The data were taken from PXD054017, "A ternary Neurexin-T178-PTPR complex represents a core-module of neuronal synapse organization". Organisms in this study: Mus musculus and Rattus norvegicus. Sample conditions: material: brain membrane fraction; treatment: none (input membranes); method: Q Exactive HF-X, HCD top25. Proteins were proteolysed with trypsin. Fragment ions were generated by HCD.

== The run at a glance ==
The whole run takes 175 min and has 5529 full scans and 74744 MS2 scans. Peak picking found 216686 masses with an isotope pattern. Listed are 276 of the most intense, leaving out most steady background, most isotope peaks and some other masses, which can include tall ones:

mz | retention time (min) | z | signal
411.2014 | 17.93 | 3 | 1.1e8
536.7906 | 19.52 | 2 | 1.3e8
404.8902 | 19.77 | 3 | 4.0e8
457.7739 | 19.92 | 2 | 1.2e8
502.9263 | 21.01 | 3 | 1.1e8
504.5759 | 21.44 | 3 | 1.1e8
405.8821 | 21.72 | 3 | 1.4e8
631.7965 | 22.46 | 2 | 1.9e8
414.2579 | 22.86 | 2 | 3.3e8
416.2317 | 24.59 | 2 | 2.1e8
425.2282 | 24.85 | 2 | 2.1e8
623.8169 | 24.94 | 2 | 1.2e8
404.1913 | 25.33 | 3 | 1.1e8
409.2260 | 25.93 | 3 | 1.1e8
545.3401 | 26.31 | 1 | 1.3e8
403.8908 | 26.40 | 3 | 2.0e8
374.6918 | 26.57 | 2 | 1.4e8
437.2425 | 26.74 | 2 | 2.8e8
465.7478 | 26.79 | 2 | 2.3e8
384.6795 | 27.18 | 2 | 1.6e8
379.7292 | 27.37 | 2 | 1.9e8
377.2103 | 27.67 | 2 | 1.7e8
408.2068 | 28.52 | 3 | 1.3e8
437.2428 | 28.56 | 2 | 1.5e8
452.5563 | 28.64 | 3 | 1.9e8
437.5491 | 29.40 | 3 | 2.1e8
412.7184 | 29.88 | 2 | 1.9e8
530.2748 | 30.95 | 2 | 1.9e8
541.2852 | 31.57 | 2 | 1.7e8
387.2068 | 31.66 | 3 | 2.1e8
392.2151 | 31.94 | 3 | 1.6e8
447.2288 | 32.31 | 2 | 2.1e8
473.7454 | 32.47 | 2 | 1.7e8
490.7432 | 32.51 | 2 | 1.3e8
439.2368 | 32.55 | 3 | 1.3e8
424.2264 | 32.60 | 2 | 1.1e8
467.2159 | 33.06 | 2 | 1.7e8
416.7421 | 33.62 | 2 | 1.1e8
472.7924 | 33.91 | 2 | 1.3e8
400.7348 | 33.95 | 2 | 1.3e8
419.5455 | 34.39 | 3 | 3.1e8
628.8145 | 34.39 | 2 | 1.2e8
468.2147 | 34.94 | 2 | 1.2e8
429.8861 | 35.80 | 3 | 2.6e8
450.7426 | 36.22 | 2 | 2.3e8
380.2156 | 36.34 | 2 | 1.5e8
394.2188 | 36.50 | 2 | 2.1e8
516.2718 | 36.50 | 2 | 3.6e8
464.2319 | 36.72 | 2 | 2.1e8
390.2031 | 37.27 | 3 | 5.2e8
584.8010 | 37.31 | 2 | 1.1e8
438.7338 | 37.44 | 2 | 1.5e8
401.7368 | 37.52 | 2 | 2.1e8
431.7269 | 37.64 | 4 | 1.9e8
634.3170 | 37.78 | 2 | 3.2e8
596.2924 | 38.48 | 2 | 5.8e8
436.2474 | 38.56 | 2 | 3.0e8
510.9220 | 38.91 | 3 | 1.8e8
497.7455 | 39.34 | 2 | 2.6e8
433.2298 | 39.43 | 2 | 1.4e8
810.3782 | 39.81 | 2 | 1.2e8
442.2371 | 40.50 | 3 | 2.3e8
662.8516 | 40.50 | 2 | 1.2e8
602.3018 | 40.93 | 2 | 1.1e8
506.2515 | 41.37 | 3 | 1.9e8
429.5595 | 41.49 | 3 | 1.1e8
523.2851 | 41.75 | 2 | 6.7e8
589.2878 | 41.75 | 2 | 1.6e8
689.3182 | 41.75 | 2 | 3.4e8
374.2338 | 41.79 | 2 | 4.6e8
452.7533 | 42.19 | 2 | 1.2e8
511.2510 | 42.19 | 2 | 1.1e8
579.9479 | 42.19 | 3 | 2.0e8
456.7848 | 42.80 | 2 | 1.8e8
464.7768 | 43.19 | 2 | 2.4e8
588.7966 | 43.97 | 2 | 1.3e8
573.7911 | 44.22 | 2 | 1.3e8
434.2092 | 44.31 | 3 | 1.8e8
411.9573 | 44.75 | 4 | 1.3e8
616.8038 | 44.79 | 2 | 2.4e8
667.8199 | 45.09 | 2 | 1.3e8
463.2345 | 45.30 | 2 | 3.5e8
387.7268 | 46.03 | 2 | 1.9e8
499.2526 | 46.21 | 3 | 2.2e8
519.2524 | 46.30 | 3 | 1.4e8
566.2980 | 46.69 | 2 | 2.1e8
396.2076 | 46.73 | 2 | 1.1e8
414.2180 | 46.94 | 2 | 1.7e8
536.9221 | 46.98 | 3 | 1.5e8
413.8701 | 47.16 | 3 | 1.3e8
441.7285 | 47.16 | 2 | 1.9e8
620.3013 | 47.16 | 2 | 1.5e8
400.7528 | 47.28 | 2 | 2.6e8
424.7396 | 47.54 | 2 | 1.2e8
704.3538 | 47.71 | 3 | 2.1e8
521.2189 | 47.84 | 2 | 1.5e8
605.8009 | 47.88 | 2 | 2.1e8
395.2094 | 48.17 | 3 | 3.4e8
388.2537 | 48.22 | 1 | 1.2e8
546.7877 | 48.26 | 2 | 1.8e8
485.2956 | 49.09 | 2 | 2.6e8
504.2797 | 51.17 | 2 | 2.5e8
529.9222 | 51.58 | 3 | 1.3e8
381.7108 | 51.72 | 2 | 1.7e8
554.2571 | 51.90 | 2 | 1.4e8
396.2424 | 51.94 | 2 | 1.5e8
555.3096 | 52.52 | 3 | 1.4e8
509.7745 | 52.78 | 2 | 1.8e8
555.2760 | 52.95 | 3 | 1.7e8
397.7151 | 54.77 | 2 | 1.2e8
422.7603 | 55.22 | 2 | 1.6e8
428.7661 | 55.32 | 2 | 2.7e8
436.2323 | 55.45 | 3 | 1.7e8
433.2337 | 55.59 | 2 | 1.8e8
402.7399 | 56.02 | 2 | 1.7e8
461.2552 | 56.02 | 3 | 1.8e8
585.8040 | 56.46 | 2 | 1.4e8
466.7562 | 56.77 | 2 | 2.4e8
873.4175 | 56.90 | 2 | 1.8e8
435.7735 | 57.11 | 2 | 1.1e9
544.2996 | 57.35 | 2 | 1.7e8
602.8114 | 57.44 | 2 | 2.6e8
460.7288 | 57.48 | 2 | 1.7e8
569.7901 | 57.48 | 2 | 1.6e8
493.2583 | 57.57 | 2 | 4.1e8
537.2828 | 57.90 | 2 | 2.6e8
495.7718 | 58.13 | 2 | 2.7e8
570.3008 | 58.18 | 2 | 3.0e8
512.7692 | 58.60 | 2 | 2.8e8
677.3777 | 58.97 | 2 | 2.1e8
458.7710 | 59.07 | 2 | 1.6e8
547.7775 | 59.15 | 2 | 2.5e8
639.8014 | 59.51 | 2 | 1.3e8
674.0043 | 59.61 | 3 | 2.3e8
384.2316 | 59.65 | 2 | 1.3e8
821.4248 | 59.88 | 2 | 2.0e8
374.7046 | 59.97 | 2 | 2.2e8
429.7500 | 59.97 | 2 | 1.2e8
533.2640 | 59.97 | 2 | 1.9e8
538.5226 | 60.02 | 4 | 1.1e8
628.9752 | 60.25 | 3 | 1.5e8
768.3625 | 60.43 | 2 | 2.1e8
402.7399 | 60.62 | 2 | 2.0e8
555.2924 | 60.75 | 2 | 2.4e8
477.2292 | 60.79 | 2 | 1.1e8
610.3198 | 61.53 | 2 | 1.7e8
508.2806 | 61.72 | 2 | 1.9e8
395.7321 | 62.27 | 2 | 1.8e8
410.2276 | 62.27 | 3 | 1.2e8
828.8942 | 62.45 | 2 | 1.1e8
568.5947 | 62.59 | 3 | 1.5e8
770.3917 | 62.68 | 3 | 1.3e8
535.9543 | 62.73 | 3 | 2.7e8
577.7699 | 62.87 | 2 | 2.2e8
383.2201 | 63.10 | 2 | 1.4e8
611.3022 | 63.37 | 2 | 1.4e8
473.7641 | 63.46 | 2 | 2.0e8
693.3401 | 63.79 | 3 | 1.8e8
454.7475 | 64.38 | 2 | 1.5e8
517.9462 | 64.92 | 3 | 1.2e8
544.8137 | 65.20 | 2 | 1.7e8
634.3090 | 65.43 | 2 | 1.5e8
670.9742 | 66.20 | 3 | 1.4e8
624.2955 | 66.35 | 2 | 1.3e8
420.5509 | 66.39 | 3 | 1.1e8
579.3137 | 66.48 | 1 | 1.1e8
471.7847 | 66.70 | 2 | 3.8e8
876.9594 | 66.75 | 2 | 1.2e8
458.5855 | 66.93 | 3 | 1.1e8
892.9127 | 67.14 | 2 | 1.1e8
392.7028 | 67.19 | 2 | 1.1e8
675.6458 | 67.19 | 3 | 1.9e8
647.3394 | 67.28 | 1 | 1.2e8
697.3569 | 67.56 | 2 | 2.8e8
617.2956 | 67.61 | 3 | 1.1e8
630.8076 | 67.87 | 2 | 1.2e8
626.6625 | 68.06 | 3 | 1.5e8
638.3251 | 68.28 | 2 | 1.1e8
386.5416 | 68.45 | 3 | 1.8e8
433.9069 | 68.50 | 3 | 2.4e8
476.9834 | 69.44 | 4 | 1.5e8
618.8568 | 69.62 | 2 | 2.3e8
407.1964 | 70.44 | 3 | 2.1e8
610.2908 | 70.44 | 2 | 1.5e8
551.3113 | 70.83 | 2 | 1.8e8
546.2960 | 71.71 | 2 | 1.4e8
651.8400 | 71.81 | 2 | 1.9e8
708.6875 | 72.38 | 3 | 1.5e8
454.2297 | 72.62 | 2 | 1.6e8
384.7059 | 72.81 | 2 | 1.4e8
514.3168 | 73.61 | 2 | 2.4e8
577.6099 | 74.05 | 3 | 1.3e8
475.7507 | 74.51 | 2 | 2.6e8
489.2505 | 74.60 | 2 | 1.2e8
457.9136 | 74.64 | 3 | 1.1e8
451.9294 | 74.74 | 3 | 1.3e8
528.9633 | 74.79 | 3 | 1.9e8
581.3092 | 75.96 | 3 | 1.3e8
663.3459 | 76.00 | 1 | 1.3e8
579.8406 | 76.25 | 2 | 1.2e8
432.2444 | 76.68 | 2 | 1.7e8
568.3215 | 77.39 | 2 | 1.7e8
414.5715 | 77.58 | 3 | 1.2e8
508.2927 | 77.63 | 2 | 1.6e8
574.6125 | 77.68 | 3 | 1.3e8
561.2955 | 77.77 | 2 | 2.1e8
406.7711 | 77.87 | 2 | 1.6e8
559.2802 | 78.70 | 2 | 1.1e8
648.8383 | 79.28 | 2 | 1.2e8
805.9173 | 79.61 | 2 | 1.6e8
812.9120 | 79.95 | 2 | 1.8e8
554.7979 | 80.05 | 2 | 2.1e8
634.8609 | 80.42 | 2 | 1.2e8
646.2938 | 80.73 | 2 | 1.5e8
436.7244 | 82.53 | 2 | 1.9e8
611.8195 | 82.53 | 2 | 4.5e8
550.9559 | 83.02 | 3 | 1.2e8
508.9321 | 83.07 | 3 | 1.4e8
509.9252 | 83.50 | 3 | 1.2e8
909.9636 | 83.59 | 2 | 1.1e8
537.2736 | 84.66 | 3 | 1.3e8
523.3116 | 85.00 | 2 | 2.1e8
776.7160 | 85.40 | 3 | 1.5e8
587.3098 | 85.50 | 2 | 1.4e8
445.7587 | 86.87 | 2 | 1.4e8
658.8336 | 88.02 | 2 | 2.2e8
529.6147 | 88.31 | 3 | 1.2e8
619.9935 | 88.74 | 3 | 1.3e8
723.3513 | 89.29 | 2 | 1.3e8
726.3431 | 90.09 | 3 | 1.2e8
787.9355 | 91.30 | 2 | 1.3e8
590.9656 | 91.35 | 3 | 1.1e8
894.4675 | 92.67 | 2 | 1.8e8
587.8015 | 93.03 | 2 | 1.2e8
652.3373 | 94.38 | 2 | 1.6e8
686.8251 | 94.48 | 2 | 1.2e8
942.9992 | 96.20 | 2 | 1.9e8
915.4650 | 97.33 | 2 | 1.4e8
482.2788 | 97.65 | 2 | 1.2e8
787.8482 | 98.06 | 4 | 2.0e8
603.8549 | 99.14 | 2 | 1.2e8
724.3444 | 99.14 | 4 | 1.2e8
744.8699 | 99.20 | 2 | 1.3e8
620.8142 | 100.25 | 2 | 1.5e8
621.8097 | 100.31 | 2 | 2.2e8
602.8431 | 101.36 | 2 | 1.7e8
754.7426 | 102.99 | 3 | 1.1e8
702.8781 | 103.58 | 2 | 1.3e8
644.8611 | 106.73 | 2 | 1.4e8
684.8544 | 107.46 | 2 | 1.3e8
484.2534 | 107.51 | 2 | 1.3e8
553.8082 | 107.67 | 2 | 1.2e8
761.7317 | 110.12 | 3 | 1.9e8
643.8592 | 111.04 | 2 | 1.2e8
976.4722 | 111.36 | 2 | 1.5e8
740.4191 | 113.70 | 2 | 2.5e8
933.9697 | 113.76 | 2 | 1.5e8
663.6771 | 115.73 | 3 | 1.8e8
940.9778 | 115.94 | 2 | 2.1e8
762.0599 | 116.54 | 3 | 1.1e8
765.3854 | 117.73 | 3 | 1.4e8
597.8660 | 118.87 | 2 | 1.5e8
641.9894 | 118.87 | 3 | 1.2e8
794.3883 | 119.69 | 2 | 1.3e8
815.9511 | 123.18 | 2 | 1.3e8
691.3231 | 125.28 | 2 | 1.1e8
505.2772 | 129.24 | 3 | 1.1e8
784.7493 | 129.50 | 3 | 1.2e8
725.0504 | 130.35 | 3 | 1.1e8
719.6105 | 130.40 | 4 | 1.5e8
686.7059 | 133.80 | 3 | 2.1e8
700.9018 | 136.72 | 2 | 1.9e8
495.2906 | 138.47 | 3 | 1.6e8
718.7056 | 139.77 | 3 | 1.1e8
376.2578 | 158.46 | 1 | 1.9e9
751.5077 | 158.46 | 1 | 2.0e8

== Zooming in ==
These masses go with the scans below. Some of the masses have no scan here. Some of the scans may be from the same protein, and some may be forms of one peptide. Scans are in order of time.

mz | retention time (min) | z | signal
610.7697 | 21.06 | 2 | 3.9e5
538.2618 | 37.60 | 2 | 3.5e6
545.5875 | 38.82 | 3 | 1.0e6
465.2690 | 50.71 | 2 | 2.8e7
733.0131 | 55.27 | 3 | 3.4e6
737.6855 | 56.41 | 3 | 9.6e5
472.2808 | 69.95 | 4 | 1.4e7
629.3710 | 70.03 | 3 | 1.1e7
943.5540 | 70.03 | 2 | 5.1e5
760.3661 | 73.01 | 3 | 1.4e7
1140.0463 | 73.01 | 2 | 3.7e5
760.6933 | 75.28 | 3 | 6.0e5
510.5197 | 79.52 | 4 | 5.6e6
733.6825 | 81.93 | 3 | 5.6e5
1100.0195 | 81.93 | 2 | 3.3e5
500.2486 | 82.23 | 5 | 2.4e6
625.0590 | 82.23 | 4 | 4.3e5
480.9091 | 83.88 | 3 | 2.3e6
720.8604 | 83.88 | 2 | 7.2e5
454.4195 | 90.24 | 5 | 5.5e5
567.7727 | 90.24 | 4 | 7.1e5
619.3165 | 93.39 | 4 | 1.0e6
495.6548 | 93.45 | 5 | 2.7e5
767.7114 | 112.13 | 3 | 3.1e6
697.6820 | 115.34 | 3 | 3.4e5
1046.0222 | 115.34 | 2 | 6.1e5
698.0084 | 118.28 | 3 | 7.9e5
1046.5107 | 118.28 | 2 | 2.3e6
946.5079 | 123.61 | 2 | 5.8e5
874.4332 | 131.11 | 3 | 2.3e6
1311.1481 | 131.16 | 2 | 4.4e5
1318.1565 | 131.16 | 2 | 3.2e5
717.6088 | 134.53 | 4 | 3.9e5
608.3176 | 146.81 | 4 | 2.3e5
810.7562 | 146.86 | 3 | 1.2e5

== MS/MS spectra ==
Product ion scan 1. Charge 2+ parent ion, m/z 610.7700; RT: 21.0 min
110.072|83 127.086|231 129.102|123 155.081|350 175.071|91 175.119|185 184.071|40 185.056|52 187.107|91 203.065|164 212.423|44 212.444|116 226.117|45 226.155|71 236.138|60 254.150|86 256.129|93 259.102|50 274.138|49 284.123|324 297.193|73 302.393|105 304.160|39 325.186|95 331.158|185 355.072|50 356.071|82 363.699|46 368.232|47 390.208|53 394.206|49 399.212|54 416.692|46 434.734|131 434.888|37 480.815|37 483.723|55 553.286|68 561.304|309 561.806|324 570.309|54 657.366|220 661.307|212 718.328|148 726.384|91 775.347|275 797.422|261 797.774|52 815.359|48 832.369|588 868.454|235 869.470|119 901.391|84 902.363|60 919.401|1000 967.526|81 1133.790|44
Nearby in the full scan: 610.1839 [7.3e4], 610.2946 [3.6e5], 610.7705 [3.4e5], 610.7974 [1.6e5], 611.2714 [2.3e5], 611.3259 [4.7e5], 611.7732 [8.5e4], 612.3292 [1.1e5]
Leading candidate: DSVSGGGPC(pam)TNR
Conf.: moderate
Alternative assignments: n/a
Fragment assignments: {"y9": 919.401, "y8": 832.369, "int GP": 155.081, "b3-H2O": 284.123, "y7": 775.347, "int GP-CO": 127.086, "y5": 661.307, "y1": 175.119, "int SVSG": 331.158, "b2": 203.065, "y6": 718.328, "a2": 175.071, "int SV": 187.107, "y9-H2O": 901.391, "y3": 390.208, "b2-H2O": 185.056, "int SGGG": 259.102, "a3": 274.138, "y8++": 416.692}

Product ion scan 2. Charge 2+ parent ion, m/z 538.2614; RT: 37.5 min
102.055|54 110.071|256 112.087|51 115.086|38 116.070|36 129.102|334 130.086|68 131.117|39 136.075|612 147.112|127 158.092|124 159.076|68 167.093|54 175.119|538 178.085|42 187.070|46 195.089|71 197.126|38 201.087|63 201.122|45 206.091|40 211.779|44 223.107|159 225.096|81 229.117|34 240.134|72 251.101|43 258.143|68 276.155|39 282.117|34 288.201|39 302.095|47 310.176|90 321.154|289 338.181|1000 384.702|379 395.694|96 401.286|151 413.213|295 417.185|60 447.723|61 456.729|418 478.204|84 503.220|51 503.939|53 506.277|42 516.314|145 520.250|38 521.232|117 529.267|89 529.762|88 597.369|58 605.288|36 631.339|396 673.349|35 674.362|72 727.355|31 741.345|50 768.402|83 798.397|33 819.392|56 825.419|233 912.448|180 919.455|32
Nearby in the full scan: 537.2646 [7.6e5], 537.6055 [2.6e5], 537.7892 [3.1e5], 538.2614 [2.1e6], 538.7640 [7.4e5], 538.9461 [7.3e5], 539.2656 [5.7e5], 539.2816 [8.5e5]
Leading candidate: YSGHDDLIR
Conf.: very high
Alternative assignments: n/a
Fragment assignments: {"Y immonium": 136.075, "y1": 175.119, "y8++": 456.729, "y5": 631.339, "y6++": 384.702, "y7++": 413.213, "H immonium": 110.071, "y7": 825.419, "y8": 912.448, "a2": 223.107, "y3": 401.286, "y4": 516.314, "y1-NH3": 158.092, "y6": 768.402, "int GH": 195.089, "y8-H2O++": 447.723, "int GH-CO": 167.093, "R-NH3 immonium": 112.087, "int DL-CO": 201.122, "b2": 251.101, "y2": 288.201, "int DL": 229.117, "int SGH": 282.117}

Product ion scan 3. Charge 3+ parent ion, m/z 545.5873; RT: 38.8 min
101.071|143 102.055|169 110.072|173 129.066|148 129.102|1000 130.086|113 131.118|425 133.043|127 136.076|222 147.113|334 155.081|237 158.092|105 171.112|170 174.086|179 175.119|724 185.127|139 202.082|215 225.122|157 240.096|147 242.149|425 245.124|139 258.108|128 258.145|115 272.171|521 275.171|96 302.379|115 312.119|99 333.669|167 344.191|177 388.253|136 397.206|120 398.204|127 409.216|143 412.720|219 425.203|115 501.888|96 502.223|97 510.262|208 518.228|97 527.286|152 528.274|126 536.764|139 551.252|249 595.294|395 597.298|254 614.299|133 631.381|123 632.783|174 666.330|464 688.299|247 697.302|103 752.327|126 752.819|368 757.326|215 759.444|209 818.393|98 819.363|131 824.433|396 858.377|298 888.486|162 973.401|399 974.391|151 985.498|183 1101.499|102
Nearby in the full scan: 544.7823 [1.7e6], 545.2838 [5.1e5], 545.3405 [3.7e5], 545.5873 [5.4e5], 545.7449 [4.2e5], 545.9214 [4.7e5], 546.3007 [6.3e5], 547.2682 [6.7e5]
Leading candidate: LQEYKDTC(cam)STAYR
Conf.: very high
Alternative assignments: n/a
Fragment assignments: {"y1": 175.119, "b2": 242.149, "y8": 973.401, "y12-NH3++": 752.819, "y7": 858.377, "y5": 597.298, "y9++": 551.252, "y11-H2O++": 688.299, "Y immonium": 136.076, "y6": 757.326, "y4": 510.262, "y10++": 632.783, "E immonium": 102.055, "b2-NH3": 225.122, "y8 isotope": 974.391, "Q immonium": 101.071, "y3": 409.216, "C(cam) immonium": 133.043, "y12-H2O++": 752.327, "y1-NH3": 158.092, "y11++": 697.302, "y9": 1101.499}

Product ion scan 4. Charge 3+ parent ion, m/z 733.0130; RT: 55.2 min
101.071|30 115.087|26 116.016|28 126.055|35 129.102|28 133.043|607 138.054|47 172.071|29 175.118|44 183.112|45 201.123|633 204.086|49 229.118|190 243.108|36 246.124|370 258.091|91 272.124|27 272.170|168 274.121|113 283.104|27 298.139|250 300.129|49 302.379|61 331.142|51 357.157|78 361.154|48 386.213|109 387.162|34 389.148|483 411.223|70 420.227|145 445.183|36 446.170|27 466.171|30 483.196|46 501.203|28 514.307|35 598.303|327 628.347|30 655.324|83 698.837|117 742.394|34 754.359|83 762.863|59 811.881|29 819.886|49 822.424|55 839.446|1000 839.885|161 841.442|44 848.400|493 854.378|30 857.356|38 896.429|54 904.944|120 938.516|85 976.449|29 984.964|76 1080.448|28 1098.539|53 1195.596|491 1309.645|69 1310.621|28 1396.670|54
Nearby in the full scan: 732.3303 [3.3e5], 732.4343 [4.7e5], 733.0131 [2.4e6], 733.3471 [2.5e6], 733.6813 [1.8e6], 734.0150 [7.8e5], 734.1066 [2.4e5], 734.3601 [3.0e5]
Leading candidate: DIC(cam)IGNQSNPC(cam)VPNNKNPR
Conf.: very high
Alternative assignments: n/a
Fragment assignments: {"y7": 839.446, "a2": 201.123, "C(cam) immonium": 133.043, "y15++": 848.400, "y10": 1195.596, "b3": 389.148, "int IC(cam)-CO": 246.124, "y10++": 598.303, "b2": 229.118, "y2": 272.170, "y15-NH3++": 839.885, "y7++": 420.227, "y16++": 904.944, "y12++": 698.837, "int IC(cam)": 274.121, "y3": 386.213, "int PC(cam)": 258.091, "y8": 938.516, "y13-NH3++": 754.359, "y11++": 655.324, "int PC(cam)V": 357.157, "y17++": 984.964, "y11": 1309.645, "y13++": 762.863, "y7-NH3": 822.424, "y12": 1396.670, "y16-NH3++": 896.429, "y9": 1098.539, "int C(cam)IG": 331.142, "int GNQ": 300.129, "y14++": 819.886, "a3": 361.154, "y1": 175.118, "int NQ": 243.108, "int C(cam)IGN": 445.183, "y4": 514.307, "y6": 742.394, "int GNQS": 387.162, "Q immonium": 101.071, "y5": 628.347, "int GN": 172.071, "y17-NH3++": 976.449}

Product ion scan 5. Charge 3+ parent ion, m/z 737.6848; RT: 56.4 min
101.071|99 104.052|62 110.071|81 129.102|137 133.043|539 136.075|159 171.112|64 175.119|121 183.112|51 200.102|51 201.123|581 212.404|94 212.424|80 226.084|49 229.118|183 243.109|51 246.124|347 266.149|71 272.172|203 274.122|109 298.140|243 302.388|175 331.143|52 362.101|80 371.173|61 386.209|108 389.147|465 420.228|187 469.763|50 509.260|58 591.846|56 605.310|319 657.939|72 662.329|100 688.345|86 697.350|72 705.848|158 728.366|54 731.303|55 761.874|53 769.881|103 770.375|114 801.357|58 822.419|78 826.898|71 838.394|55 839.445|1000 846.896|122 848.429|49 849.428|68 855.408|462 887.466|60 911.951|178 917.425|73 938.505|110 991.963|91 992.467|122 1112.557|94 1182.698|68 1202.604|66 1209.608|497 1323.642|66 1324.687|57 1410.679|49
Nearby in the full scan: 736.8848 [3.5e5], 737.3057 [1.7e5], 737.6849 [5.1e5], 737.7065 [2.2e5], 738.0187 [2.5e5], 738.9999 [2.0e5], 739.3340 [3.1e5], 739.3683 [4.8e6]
Against scan 4, this peptide measures about 14.02 Da heavier. Recurring here: that scan's b2, b3, y1, y2, y3, y7, y7++ and y8. Shifted by that mass, divided by the ion's charge: that scan's y9 to 1112.557, y10 to 1209.608, y10++ to 605.310, y11 to 1323.642, y11++ to 662.329.
Leading candidate: DIC(cam)IGNQSNPC(pam)VPNNKNPR
Conf.: high
Alternative assignments: n/a
Fragment assignments: {"y7": 839.445, "a2": 201.123, "C(cam) immonium": 133.043, "y10": 1209.608, "b3": 389.147, "y15++": 855.408, "int IC(cam)-CO": 246.124, "y10++": 605.310, "y2": 272.172, "y7++": 420.228, "b2": 229.118, "y16++": 911.951, "y12++": 705.848, "y15-NH3++": 846.896, "y17++ isotope": 992.467, "y1": 175.119, "y13++ isotope": 770.375, "y8": 938.505, "int IC(cam)": 274.122, "y3": 386.209, "y13++": 769.881, "y11++": 662.329, "Q immonium": 101.071, "y9": 1112.557, "y17++": 991.963, "y7-NH3": 822.419, "y14++": 826.898, "y11": 1323.642, "int IG": 171.112, "int PC(pam)V": 371.173, "b7": 801.357, "int C(cam)IG": 331.143, "int NQ": 243.109, "y8++": 469.763, "y12": 1410.679}

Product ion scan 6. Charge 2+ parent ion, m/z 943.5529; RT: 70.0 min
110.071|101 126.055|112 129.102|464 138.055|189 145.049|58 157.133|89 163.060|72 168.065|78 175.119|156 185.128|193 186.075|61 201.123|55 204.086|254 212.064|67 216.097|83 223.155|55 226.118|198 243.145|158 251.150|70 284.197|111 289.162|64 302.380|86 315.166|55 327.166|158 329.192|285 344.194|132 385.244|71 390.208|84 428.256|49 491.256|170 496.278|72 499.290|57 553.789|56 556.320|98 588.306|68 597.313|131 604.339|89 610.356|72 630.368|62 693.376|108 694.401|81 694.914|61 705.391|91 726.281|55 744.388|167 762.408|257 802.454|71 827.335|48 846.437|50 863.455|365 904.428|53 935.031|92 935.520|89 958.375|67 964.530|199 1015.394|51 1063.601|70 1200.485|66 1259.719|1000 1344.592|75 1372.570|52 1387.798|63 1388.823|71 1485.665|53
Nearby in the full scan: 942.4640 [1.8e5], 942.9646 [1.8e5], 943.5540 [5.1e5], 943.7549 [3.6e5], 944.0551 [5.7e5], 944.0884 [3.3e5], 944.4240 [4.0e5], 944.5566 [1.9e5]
Leading candidate: ALVTNKPVVSALHGAVPGR
Conf.: very high
Alternative assignments: n/a
Fragment assignments: {"y13": 1259.719, "y3": 329.192, "y10": 964.530, "b2": 185.128, "y1": 175.119, "int TNK": 344.194, "b3": 284.197, "y7": 693.376, "H immonium": 110.071, "y6": 556.320, "prec-NH3++": 935.031, "prec-NH3++ isotope": 935.520, "a2": 157.133, "b14++": 694.401, "b6-NH3": 610.356, "b4": 385.244, "b14 isotope": 1388.823, "y11": 1063.601, "b14": 1387.798, "y13++": 630.368, "b14++ isotope": 694.914, "b5": 499.290, "int VTN": 315.166, "y4": 428.256}

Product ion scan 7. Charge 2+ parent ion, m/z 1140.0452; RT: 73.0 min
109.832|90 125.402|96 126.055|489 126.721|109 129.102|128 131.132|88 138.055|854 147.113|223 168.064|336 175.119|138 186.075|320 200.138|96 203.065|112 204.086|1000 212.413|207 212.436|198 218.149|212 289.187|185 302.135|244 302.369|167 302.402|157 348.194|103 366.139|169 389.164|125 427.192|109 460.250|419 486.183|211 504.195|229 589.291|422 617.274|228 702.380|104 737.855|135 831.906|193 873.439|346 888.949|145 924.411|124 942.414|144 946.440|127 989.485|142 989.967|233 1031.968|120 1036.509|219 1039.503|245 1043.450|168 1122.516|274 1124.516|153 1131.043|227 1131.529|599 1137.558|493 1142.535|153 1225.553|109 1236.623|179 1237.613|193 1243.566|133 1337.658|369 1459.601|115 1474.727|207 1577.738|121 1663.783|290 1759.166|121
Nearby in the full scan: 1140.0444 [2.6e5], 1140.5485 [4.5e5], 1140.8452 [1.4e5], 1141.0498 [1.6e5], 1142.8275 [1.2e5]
Leading candidate: SDVSDISTHTVTYGNIEGNAAK
Conf.: very high
Alternative assignments: n/a
Fragment assignments: {"prec-NH3++": 1131.529, "y11": 1137.558, "y6": 589.291, "y5": 460.250, "y13": 1337.658, "y9": 873.439, "b3": 302.135, "b5": 504.195, "b6": 617.274, "prec-H2O++": 1131.043, "y1": 147.113, "y10": 1036.509, "y2": 218.149, "b5-H2O": 486.183, "y14": 1474.727, "y12 isotope": 1237.613, "y16++": 831.906, "y3": 289.187, "y12": 1236.623, "b10": 1043.450, "b11-H2O": 1124.516, "b11": 1142.535, "b9": 942.414, "y19++": 989.485, "y14++": 737.855, "b12": 1243.566, "y1-H2O": 129.102, "b4": 389.164, "b9-H2O": 924.411, "b15": 1577.738, "b2": 203.065, "b12-H2O": 1225.553, "int STHT": 427.192, "y7": 702.380, "y2-H2O": 200.138}

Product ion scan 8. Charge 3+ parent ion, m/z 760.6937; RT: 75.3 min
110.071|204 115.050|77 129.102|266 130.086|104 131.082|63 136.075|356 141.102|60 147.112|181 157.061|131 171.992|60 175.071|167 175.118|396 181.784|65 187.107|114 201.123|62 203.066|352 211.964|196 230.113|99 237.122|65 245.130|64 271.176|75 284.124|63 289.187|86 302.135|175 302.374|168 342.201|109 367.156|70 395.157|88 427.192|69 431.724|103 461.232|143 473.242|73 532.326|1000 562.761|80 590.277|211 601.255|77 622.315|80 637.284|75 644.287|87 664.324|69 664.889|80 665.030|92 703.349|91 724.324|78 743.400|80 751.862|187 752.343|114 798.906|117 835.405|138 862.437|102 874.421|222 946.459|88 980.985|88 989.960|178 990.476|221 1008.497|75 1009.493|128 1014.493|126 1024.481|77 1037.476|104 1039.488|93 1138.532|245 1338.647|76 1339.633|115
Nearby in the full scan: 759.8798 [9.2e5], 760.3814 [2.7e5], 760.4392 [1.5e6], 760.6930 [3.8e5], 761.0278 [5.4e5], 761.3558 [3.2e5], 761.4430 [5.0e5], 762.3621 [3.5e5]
Relative to scan 7, this peptide measures about 0.98 Da heavier. Recurring here: that scan's b2, b3, y1 and y3. Moved by the same mass: scan 7's y5 to 461.232, y6 to 590.277, y7 to 703.349, y9 to 874.421, y10 to 1037.476.
Leading candidate: SDVSDISTHTVTYGNIEGN(deam)AAK
Conf.: high
Alternative assignments: n/a
Fragment assignments: {"Y immonium": 136.075, "b2": 203.066, "y1-H2O": 129.102, "y11": 1138.532, "y9": 874.421, "y19++ isotope": 990.476, "y6": 590.277, "H immonium": 110.071, "y1": 147.112, "y19++": 989.960, "b3": 302.135, "a2": 175.071, "y5": 461.232, "y13 isotope": 1339.633, "y1-NH3": 130.086, "y10": 1037.476, "y20++": 1039.488, "y7": 703.349, "y18++": 946.459, "y3": 289.187, "b11-H2O++": 562.761, "y13": 1338.647, "y3-H2O": 271.176, "int STHT": 427.192, "b3-H2O": 284.124, "y2-NH3": 201.123}

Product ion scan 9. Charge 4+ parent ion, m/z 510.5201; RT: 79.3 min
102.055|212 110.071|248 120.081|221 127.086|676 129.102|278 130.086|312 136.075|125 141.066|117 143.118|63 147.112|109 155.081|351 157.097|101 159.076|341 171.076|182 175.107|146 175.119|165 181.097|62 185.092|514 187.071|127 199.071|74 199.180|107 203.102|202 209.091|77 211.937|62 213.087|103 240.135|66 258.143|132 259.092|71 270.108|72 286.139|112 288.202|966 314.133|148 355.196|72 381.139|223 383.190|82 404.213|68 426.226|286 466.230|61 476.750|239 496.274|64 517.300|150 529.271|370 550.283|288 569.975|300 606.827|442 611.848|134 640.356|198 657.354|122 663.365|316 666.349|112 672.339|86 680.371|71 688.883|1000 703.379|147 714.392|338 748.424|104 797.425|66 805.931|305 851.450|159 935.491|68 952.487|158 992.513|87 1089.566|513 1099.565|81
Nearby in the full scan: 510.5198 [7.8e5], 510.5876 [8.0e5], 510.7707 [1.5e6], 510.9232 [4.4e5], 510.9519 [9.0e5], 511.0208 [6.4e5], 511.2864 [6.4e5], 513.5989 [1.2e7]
Leading candidate: TTEPN(deam)GLILFTHGKPQER
Conf.: low
Alternative assignments: n/a
Fragment assignments: {"b2-H2O": 185.092, "y10++": 606.827, "y4": 529.271, "y6": 714.392, "y14++": 805.931, "y15+++": 569.975, "y9++": 550.283, "y7++": 426.226, "H immonium": 110.071, "y8++": 476.750, "F immonium": 120.081, "E immonium": 102.055, "b2": 203.102, "y1": 175.119, "y7": 851.450, "y8": 952.487, "b3-H2O": 314.133, "a2": 175.107, "y5": 657.354, "int N(deam)GL": 286.139, "y13++": 748.424, "int PN(deam)": 213.087, "int PN(deam)GL": 383.190, "y9": 1099.565, "int PN(deam)G": 270.108, "y14-NH3++": 797.425, "int PN(deam)GLI": 496.274}

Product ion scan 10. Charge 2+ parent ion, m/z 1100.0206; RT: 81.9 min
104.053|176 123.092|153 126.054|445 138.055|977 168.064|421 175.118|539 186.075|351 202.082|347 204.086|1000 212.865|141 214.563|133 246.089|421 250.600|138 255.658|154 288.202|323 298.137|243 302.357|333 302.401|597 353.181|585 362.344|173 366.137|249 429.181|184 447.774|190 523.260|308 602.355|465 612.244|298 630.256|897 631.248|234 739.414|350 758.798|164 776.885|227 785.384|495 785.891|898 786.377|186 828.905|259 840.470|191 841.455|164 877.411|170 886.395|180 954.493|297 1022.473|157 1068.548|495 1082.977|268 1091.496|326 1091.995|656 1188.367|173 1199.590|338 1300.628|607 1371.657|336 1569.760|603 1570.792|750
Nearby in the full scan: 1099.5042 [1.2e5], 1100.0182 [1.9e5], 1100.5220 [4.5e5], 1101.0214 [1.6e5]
Leading candidate: (pyro)-QSVMNSPTATMNNTHSNILR
Conf.: very high
Alternative assignments: n/a
Fragment assignments: {"y14++ isotope": 785.891, "b6": 630.256, "prec-NH3++ isotope": 1091.995, "y11": 1300.628, "y14": 1569.760, "y1": 175.118, "y9": 1068.548, "y14++": 785.384, "y5": 602.355, "int MN": 246.089, "y6": 739.414, "int NS": 202.082, "y10": 1199.590, "y12": 1371.657, "prec-NH3++": 1091.496, "y2": 288.202, "b6-H2O": 612.244, "y8": 954.493, "y15++": 828.905, "b3": 298.137, "y14-NH3++": 776.885, "y7": 840.470, "b4": 429.181, "M immonium": 104.053, "y16-NH3++": 877.411}

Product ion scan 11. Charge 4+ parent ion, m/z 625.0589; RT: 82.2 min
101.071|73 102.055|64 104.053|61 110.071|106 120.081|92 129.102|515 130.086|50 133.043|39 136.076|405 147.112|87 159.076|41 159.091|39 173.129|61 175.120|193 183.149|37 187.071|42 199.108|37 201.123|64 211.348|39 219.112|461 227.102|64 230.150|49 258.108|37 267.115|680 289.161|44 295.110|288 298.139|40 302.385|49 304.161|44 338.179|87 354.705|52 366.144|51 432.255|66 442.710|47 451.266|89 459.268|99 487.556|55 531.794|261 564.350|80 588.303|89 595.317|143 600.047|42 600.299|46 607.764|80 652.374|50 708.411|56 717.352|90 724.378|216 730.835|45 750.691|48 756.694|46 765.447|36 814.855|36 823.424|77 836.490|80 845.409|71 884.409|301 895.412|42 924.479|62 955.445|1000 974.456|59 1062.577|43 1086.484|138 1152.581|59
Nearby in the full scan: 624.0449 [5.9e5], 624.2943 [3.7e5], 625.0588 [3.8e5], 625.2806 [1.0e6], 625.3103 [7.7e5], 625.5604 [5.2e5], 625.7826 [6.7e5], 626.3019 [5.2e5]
Leading candidate: TKENSPHWEHVDLTDIYKER
Conf.: very high
Alternative assignments: n/a
Fragment assignments: {"Y immonium": 136.076, "y1": 175.120, "y4": 595.317, "H immonium": 110.071, "y6": 823.424, "y3": 432.255, "E immonium": 102.055, "y7": 924.479, "y9": 1152.581, "y5": 708.411, "b12+++": 487.556, "y5++": 354.705, "b2": 230.150, "y18+++": 756.694, "b12++": 730.835, "y2": 304.161, "y4-H2O++": 289.161, "b15++": 895.412, "W immonium": 159.091, "y4+++": 199.108}
Probably mixed in: YMAC(cam)C(cam)LLYR (2+, m/z 625.28): b2 295.110, y2 338.179, b3 366.144, y3 451.266, y4 564.350, y5 724.378, y6 884.409, y7 955.445, y8 1086.484

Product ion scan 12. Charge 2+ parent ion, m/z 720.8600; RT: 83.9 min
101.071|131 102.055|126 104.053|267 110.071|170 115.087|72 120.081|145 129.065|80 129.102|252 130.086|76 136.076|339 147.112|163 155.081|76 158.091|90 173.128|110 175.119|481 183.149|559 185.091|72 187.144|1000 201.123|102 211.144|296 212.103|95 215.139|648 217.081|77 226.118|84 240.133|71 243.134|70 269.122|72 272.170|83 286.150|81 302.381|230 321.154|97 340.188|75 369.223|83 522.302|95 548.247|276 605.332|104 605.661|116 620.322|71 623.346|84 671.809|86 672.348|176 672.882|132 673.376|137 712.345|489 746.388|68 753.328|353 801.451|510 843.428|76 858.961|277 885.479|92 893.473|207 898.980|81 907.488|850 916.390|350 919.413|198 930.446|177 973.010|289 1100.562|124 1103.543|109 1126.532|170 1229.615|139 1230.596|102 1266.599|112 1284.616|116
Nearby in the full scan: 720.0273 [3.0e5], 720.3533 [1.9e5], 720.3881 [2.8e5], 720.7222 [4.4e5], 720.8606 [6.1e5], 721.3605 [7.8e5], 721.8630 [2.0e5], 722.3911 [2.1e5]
Leading candidate: REFDEIELAYR
Conf.: very high
Alternative assignments: n/a
Fragment assignments: {"prec-NH3++": 712.345, "y1": 175.119, "Y immonium": 136.076, "b4": 548.247, "y7": 893.473, "b7": 919.413, "F immonium": 120.081, "E immonium": 102.055, "y10": 1284.616, "b10": 1266.599, "b9": 1103.543, "y2-NH3": 321.154, "y4": 522.302, "y1-NH3": 158.091, "b2": 286.150, "b2-NH3": 269.122}

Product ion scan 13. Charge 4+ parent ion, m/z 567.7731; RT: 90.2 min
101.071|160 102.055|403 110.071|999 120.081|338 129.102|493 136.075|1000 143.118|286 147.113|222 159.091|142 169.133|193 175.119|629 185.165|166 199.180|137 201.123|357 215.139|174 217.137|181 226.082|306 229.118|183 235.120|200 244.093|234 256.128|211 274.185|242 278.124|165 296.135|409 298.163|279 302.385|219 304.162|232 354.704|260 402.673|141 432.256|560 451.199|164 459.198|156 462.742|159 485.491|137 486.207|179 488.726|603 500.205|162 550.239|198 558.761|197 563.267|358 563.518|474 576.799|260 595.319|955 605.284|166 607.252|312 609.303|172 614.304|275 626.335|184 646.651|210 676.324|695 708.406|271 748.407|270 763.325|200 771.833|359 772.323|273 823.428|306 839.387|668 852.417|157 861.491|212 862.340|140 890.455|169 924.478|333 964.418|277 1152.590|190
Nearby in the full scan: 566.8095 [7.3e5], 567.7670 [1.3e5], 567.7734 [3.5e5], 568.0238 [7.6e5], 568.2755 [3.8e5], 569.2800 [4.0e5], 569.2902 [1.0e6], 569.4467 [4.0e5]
Relative to scan 11, the neutral mass is about 229.14 Da lighter. The peaks in common include that scan's y2, y3, y4, y5, y5++, y6, y7 and y9.
Leading candidate: ENSPHWEHVDLTDIYKER
Conf.: very high
Alternative assignments: n/a
Fragment assignments: {"Y immonium": 136.075, "H immonium": 110.071, "y4": 595.319, "y1": 175.119, "y3": 432.256, "prec-NH3++++": 563.518, "a1": 102.055, "b13-H2O++": 771.833, "prec-H2O++++": 563.267, "int DL-CO": 201.123, "y7": 924.478, "b10-H2O++": 607.252, "b2-H2O": 226.082, "y6": 823.428, "y4++": 298.163, "y14+++": 614.304, "b13-NH3++": 772.323, "y5": 708.406, "y5++": 354.704, "y9++": 576.799, "b2": 244.093, "y2": 304.162, "y15+++": 646.651, "int PH": 235.120, "b9-NH3++": 550.239, "y9": 1152.590, "y10++": 626.335, "int DL": 229.118, "int LT": 215.139, "b8-H2O++": 500.205, "y7++": 462.742, "y13++": 852.417, "W immonium": 159.091, "b7-H2O": 862.340}

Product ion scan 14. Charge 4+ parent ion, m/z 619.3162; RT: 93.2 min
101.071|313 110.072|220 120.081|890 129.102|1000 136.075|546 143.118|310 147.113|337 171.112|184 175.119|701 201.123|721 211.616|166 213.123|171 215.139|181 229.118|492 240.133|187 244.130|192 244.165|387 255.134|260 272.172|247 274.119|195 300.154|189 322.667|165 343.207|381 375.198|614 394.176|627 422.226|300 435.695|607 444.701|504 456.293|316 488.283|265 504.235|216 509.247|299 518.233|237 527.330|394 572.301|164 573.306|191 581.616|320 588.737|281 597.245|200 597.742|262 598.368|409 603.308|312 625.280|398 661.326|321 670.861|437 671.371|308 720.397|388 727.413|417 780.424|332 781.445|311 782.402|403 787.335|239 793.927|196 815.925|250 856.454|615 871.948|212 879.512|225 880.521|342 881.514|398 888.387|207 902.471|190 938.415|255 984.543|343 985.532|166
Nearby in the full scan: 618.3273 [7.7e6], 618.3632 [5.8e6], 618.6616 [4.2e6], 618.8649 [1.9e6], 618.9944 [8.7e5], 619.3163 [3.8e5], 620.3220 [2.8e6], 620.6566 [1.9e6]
Leading candidate: RQHSYDTFVDLQKEEAALAPR
Conf.: very high
Alternative assignments: n/a
Fragment assignments: {"F immonium": 120.081, "int DL-CO": 201.123, "y1": 175.119, "b6++": 394.176, "y8": 856.454, "b7-H2O++": 435.695, "Y immonium": 136.075, "b7++": 444.701, "int DL": 229.118, "y12++": 670.861, "y7": 727.413, "y6": 598.368, "b10++": 625.280, "y5": 527.330, "y13++": 720.397, "y3": 343.207, "y9": 984.543, "y4": 456.293, "Q immonium": 101.071, "y12++ isotope": 671.371, "b3": 422.226, "b4": 509.247, "b4++": 255.134, "y2": 272.172, "b6": 787.335, "b8++": 518.233, "H immonium": 110.072, "b7": 888.387, "y14++": 793.927, "b3++": 211.616, "y9 isotope": 985.532}

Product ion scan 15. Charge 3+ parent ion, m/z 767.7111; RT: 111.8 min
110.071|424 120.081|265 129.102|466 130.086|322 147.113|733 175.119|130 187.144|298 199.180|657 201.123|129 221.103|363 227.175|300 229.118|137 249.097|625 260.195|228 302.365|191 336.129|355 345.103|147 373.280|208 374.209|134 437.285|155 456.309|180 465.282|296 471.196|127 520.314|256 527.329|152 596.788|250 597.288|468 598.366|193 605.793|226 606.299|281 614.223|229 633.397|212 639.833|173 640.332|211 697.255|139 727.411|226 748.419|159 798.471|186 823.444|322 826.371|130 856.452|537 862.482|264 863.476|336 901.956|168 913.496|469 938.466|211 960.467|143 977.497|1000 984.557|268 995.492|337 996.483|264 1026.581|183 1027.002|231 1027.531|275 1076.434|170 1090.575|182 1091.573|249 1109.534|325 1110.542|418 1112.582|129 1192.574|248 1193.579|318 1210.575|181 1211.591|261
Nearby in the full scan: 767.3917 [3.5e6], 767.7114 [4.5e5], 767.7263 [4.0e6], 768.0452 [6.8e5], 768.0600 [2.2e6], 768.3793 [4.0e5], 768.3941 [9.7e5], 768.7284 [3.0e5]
Against scan 14, the neutral mass is about 173.12 Da lighter. Recurring here: that scan's y1, y5, y6, y7, y8 and y9. Moved by the same mass: that scan's b3 to 249.097 (b2 here), b4 to 336.129 (b3 here), b6 to 614.223 (b5 here).
Leading candidate: (pyro)-QHSYDTFVDLQKEEAALAPR
Conf.: very high
Alternative assignments: n/a
Fragment assignments: {"b2": 249.097, "y8": 856.452, "H immonium": 110.071, "a2": 221.103, "b3": 336.129, "y9": 984.557, "F immonium": 120.081, "y18++": 1027.002, "b5": 614.223, "y7": 727.411, "y6": 598.366, "b9": 1076.434, "y16++": 901.956, "y5": 527.329, "b6-H2O": 697.255, "y1": 175.119, "y10": 1112.582}

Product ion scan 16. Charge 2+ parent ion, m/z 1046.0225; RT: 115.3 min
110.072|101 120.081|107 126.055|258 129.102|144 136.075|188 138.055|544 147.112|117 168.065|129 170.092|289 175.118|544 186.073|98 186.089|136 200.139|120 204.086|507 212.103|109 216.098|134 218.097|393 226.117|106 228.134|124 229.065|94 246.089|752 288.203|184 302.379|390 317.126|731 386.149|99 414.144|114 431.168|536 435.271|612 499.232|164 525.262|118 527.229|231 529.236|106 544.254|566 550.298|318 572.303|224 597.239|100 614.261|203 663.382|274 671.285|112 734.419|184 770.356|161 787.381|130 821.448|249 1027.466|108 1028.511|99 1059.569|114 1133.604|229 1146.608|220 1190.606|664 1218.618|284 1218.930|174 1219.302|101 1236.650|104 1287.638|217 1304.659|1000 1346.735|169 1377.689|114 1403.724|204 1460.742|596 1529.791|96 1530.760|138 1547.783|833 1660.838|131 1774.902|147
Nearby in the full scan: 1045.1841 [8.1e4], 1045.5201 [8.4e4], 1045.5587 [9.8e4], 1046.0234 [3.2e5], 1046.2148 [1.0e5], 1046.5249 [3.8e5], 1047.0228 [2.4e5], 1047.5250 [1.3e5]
Leading candidate: NMANLSGVNGSPQSALDFIR
Conf.: very high
Alternative assignments: n/a
Fragment assignments: {"y12": 1304.659, "y15": 1547.783, "b2": 246.089, "b3": 317.126, "y11": 1190.606, "y3": 435.271, "y14": 1460.742, "b5": 544.254, "y1": 175.118, "b4": 431.168, "a2": 218.097, "y4": 550.298, "y5": 663.382, "y7": 821.448, "b5-NH3": 527.229, "y10": 1133.604, "y12-NH3": 1287.638, "y13": 1403.724, "b6-NH3": 614.261, "y6": 734.419, "y2": 288.203, "b8-NH3": 770.356, "y17": 1774.902, "y15-NH3": 1530.760, "int AN": 186.089, "int QS": 216.098, "b8": 787.381, "int NL": 228.134, "int NL-CO": 200.139, "b4-NH3": 414.144, "b7-NH3": 671.285, "b11-H2O": 1027.466, "F immonium": 120.081, "int PQ": 226.117, "b2-NH3": 229.065}

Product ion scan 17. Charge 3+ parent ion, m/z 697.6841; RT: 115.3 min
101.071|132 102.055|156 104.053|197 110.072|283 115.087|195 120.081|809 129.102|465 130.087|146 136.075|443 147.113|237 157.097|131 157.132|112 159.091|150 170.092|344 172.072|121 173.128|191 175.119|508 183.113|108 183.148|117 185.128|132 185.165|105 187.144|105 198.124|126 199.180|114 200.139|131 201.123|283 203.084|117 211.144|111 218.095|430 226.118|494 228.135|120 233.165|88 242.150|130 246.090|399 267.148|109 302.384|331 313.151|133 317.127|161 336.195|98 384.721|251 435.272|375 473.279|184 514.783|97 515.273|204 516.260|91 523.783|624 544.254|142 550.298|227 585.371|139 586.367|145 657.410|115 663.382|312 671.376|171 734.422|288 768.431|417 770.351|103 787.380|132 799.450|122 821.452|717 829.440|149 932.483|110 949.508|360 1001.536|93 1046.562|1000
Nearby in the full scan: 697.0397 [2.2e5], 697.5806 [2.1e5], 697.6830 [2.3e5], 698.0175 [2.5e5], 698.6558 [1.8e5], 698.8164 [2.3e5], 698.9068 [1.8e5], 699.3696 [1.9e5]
The same neutral mass as scan 16, at another charge and at about the same time. Recurring here: scan 16's b5, b8, y1, y3, y4, y5, y6 and y7.
Leading candidate: NMANLSGVNGSPQSALDFIR
Conf.: very high
Alternative assignments: n/a
Fragment assignments: {"y9": 1046.562, "F immonium": 120.081, "y7": 821.452, "y9++": 523.783, "y1": 175.119, "int PQ": 226.118, "int GV-CO": 129.102, "a2": 218.095, "b2": 246.090, "y3": 435.272, "y8": 949.508, "y5": 663.382, "y6": 734.422, "int LS": 201.123, "y4": 550.298, "y9-NH3++": 515.273, "M immonium": 104.053, "int LS-CO": 173.128, "b3": 317.127, "b5": 544.254, "int SPQ": 313.151, "int AL": 185.128, "Q immonium": 101.071, "b8": 787.380, "int GV": 157.097, "int NL-CO": 200.139, "int PQ-CO": 198.124, "int NG": 172.072, "int NL": 228.135, "int MA": 203.084, "int AL-CO": 157.132, "y8-NH3": 932.483, "int LS-H2O": 183.113, "b8-NH3": 770.351, "y9-H2O++": 514.783, "a5": 516.260}

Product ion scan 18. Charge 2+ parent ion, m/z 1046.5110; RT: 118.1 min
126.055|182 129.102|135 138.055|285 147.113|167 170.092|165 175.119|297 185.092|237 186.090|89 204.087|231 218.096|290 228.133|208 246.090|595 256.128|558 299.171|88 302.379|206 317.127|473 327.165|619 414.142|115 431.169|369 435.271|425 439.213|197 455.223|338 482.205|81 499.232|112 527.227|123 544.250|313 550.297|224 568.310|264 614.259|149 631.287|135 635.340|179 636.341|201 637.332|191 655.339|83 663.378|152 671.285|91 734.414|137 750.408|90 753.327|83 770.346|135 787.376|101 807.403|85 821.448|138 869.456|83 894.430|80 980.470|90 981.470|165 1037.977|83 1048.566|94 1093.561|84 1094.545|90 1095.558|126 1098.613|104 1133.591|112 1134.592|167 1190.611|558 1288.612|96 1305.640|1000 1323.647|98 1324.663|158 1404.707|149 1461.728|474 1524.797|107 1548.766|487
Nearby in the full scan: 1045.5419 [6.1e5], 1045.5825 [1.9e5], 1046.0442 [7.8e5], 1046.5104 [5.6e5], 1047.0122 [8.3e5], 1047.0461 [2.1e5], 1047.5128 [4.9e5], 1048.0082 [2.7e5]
Relative to scan 17, this peptide measures about 0.98 Da heavier. Recurring here: scan 17's b5, b8, y1, y3, y4, y5, y6 and y7.
Leading candidate: NMANLSGVN(deam)GSPQSALDFIR
Conf.: very high
Alternative assignments: n/a
Fragment assignments: {"y12": 1305.640, "b2": 246.090, "y11": 1190.611, "y15": 1548.766, "y14": 1461.728, "b3": 317.127, "y3": 435.271, "b4": 431.169, "b5": 544.250, "y1": 175.119, "a2": 218.096, "int SP": 185.092, "y4": 550.297, "int NL": 228.133, "y5": 663.378, "b6-NH3": 614.259, "y13": 1404.707, "y7": 821.448, "y6": 734.414, "b6": 631.287, "b8-NH3": 770.346, "b5-NH3": 527.227, "b4-NH3": 414.142, "y10": 1133.591, "b8": 787.376, "y12-NH3": 1288.612, "b7-NH3": 671.285, "int AN": 186.090, "int ANL": 299.171}

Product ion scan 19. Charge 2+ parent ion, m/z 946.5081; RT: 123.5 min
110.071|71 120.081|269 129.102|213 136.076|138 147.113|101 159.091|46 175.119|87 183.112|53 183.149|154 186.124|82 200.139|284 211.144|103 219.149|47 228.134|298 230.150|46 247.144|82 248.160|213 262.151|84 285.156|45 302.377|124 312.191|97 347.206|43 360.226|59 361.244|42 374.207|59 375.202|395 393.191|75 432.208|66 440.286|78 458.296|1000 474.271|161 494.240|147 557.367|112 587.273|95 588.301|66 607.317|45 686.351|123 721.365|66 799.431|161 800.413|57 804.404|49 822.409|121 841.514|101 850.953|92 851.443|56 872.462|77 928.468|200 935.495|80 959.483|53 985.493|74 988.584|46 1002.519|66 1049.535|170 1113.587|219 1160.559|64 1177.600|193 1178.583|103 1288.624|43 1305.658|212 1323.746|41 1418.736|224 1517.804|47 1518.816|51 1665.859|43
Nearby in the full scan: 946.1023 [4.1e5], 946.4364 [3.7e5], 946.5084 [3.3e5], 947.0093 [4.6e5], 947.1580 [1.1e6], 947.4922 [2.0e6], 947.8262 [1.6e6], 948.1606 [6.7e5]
Leading candidate: NIFVLQQNLTNITMSR
Conf.: very high
Alternative assignments: n/a
Fragment assignments: {"b3": 375.202, "b2": 228.134, "a2": 200.139, "F immonium": 120.081, "y12": 1418.736, "y11": 1305.658, "y10": 1177.600, "y9": 1049.535, "b4": 474.271, "y4": 494.240, "y7": 822.409, "y1": 175.119, "y2": 262.151, "y8": 935.495, "y3": 393.191, "y6": 721.365, "y10-NH3": 1160.559, "int IFV": 360.226, "y13 isotope": 1518.816, "y7-H2O": 804.404, "y13": 1517.804, "y5": 607.317, "a3": 347.206, "y11-NH3": 1288.624}

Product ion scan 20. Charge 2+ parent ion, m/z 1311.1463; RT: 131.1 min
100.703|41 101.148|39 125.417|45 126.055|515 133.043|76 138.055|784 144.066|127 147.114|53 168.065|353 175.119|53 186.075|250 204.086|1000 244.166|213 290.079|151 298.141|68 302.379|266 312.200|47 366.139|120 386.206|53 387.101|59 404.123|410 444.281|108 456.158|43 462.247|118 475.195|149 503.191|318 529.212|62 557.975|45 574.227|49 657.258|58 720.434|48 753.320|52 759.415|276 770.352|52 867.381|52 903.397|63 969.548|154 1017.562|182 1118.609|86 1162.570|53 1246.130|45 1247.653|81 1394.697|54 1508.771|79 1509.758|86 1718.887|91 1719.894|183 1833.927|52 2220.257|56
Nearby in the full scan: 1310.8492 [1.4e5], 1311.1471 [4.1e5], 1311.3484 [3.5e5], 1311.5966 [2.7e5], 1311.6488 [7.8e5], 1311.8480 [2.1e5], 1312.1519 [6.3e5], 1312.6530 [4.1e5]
Leading candidate: C(cam)ENVATLDPINFETPEAYISLPK
Conf.: very high
Alternative assignments: n/a
Fragment assignments: {"b3": 404.123, "b4": 503.191, "y2": 244.166, "y15 isotope": 1719.894, "y9": 1017.562, "b2": 290.079, "a4": 475.195, "y4": 444.281, "y15": 1718.887, "y13 isotope": 1509.758, "y10": 1118.609, "y11": 1247.653, "y13": 1508.771, "a1": 133.043, "int PEA": 298.141, "b8": 903.397, "b3-NH3": 387.101, "b6-H2O": 657.258, "y12": 1394.697, "y1": 147.114, "int NVAT": 386.206, "b7-H2O": 770.352, "y16": 1833.927, "b5": 574.227, "y6": 720.434}

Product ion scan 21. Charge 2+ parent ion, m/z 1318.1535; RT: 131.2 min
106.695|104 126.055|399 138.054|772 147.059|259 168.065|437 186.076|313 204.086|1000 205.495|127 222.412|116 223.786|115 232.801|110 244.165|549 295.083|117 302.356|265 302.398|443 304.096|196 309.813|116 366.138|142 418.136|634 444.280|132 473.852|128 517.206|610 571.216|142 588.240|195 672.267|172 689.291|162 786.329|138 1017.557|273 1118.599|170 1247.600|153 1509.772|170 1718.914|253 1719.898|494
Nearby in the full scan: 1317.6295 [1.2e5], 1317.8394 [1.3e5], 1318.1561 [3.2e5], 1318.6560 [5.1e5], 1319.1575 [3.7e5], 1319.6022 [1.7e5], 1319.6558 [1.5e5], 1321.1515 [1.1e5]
Leading candidate: C(cam)E(me)NVATLDPINFETPEAYISLPK
Conf.: low
Alternative assignments: n/a
Fragment assignments: {"b3": 418.136, "b4": 517.206, "y2": 244.165, "y15 isotope": 1719.898, "y9": 1017.557, "y15": 1718.914, "b2": 304.096, "b5": 588.240, "b6-NH3": 672.267, "y10": 1118.599, "b6": 689.291, "b5-NH3": 571.216, "y4": 444.280}

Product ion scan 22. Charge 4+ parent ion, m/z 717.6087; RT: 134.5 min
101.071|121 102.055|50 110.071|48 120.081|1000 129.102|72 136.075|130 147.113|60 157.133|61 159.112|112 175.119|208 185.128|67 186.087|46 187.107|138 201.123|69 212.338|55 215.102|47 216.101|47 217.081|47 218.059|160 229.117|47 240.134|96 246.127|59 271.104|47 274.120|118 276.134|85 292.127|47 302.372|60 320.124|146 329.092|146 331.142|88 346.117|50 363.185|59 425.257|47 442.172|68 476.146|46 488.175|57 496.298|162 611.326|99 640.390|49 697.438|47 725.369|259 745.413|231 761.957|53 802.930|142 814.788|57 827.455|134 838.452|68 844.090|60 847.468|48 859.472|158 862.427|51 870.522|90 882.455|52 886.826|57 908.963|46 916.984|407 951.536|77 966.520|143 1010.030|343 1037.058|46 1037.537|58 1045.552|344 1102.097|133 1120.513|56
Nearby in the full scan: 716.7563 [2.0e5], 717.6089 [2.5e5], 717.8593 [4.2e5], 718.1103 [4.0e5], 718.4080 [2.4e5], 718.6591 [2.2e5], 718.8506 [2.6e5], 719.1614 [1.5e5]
Leading candidate: DGFQGC(cam)LASVDLN(deam)GRLPDLINDALHR
Conf.: high
Alternative assignments: n/a
Fragment assignments: {"F immonium": 120.081, "y16++": 916.984, "y19++": 1045.552, "y18++": 1010.030, "y6": 725.369, "y13++": 745.413, "y1": 175.119, "y4": 496.298, "int GC(cam)": 218.059, "y15++": 859.472, "b3": 320.124, "y17++": 966.520, "y14++": 802.930, "int SV": 187.107, "y20++": 1102.097, "Q immonium": 101.071, "int C(cam)L": 274.120, "int SV-CO": 159.112, "y5": 611.326, "int GC(cam)L": 331.142, "int FQ": 276.134, "y8": 951.536, "int DL-CO": 201.123, "y7": 838.452, "int LA": 185.128, "int LA-CO": 157.133, "int C(cam)L-CO": 246.127, "y6++": 363.185, "b5-NH3": 488.175, "int QGC(cam)": 346.117, "H immonium": 110.071, "int DL": 229.117, "y3": 425.257, "a3": 292.127, "int VD": 215.102, "int QG": 186.087}

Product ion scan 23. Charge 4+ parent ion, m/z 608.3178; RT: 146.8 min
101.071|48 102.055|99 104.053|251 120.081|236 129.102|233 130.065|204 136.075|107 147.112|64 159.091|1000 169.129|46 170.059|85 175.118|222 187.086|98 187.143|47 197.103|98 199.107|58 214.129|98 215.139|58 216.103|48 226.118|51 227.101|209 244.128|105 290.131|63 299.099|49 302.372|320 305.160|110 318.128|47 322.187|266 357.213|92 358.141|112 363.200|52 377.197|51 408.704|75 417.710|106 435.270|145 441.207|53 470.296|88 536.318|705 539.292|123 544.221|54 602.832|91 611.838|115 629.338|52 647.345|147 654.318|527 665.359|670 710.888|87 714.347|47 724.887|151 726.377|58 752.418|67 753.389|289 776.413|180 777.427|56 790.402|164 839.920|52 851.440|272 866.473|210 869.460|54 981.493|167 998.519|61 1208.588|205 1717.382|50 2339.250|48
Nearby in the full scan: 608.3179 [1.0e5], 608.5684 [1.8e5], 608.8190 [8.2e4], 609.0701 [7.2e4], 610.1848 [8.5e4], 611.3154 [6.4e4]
Leading candidate: GRPLDDVIDKLPEMWETLFR
Conf.: very high
Alternative assignments: n/a
Fragment assignments: {"W immonium": 159.091, "y4": 536.318, "y5": 665.359, "b6": 654.318, "b7": 753.389, "y6": 851.440, "y2": 322.187, "M immonium": 104.053, "F immonium": 120.081, "y1": 175.118, "b8": 866.473, "int PE": 227.101, "y9": 1208.588, "b9": 981.493, "b14++": 790.402, "b13++": 724.887, "y5-H2O": 647.345, "y3": 435.270, "b5": 539.292, "b11++": 611.838, "int PEM": 358.141, "y2-NH3": 305.160, "y6-NH3++": 417.710, "int DK": 244.128, "E immonium": 102.055, "b2-NH3": 197.103, "b2": 214.129, "int IDK": 357.213, "b11-H2O++": 602.832, "int IDKL": 470.296, "int MW-CO": 290.131, "int PE-CO": 199.107, "int TL": 215.139, "int PEMW": 544.221, "b7++": 377.197, "int TL-CO": 187.143, "int MW": 318.128}

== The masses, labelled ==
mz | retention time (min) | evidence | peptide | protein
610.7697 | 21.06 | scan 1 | DSVSGGGPC(pam)TNR (uncertain) | Grin2b, if the peptide is right
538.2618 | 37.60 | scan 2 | YSGHDDLIR | Grin2b
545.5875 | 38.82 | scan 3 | LQEYKDTC(cam)STAYR | Exoc4
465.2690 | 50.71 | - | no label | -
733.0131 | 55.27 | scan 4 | DIC(cam)IGNQSNPC(cam)VPNNKNPR | Grin2b
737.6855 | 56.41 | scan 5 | DIC(cam)IGNQSNPC(pam)VPNNKNPR | Grin2b
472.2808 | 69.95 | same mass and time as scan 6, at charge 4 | ALVTNKPVVSALHGAVPGR | Grin2b
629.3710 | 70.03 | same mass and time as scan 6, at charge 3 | ALVTNKPVVSALHGAVPGR | Grin2b
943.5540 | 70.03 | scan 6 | ALVTNKPVVSALHGAVPGR | Grin2b
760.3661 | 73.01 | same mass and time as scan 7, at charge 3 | SDVSDISTHTVTYGNIEGNAAK | Grin2b
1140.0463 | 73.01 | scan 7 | SDVSDISTHTVTYGNIEGNAAK | Grin2b
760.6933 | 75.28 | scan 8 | SDVSDISTHTVTYGNIEGN(deam)AAK | Grin2b
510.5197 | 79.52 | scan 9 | TTEPN(deam)GLILFTHGKPQER (only a guess) | Nrxn3, if the peptide is right
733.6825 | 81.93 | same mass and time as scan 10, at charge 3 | (pyro)-QSVMNSPTATMNNTHSNILR | Grin2b
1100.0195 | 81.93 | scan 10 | (pyro)-QSVMNSPTATMNNTHSNILR | Grin2b
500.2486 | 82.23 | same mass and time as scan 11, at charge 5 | TKENSPHWEHVDLTDIYKER | Grin2b
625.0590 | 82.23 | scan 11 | TKENSPHWEHVDLTDIYKER | Grin2b
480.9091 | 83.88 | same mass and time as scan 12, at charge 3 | REFDEIELAYR | Grin2b
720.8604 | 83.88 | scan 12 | REFDEIELAYR | Grin2b
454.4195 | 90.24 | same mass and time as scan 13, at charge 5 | ENSPHWEHVDLTDIYKER | Grin2b
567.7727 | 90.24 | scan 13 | ENSPHWEHVDLTDIYKER | Grin2b
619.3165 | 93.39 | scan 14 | RQHSYDTFVDLQKEEAALAPR | Grin2b
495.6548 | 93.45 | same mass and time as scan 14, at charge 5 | RQHSYDTFVDLQKEEAALAPR | Grin2b
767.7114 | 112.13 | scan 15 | (pyro)-QHSYDTFVDLQKEEAALAPR | Grin2b
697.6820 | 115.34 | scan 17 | NMANLSGVNGSPQSALDFIR | Grin2b
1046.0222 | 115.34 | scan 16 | NMANLSGVNGSPQSALDFIR | Grin2b
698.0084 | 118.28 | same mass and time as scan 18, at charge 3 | NMANLSGVN(deam)GSPQSALDFIR | Grin2b
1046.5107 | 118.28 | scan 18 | NMANLSGVN(deam)GSPQSALDFIR | Grin2b
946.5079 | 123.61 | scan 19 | NIFVLQQNLTNITMSR | Exoc4
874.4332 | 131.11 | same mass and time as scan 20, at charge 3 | C(cam)ENVATLDPINFETPEAYISLPK | Nrxn3
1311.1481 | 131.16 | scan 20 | C(cam)ENVATLDPINFETPEAYISLPK | Nrxn3
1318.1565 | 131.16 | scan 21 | C(cam)E(me)NVATLDPINFETPEAYISLPK (only a guess) | Nrxn3, if the peptide is right
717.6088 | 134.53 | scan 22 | DGFQGC(cam)LASVDLN(deam)GRLPDLINDALHR | Nrxn3
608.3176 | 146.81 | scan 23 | GRPLDDVIDKLPEMWETLFR | Ecpas
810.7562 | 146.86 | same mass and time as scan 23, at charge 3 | GRPLDDVIDKLPEMWETLFR | Ecpas

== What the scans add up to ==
- Scans 2, 4, 5, 6, 7, 8, 10, 11, 12, 13, 14, 15, 16, 17 and 18: 11 peptides of Glutamate receptor ionotropic, NMDA 2B (Grin2b, Q01097). These scans cover residues 881-900, 907-926, 1049-1079, 1100-1110, 1139-1158, 1300-1320, 1421-1439 and 1443-1461 of its 1482 residues. Scan 1 may belong here too.
- Scans 3 and 19: 2 peptides of Exocyst complex component 4 (Exoc4, O35382). These scans cover residues 613-625 and 874-889 of its 975 residues.
- Scans 20 and 22: 2 peptides of Neurexin-3 (Nrxn3, Q6P9K9). These scans cover residues 440-462 and 1013-1038 of its 1571 residues. Scans 9 and 21 may belong here too.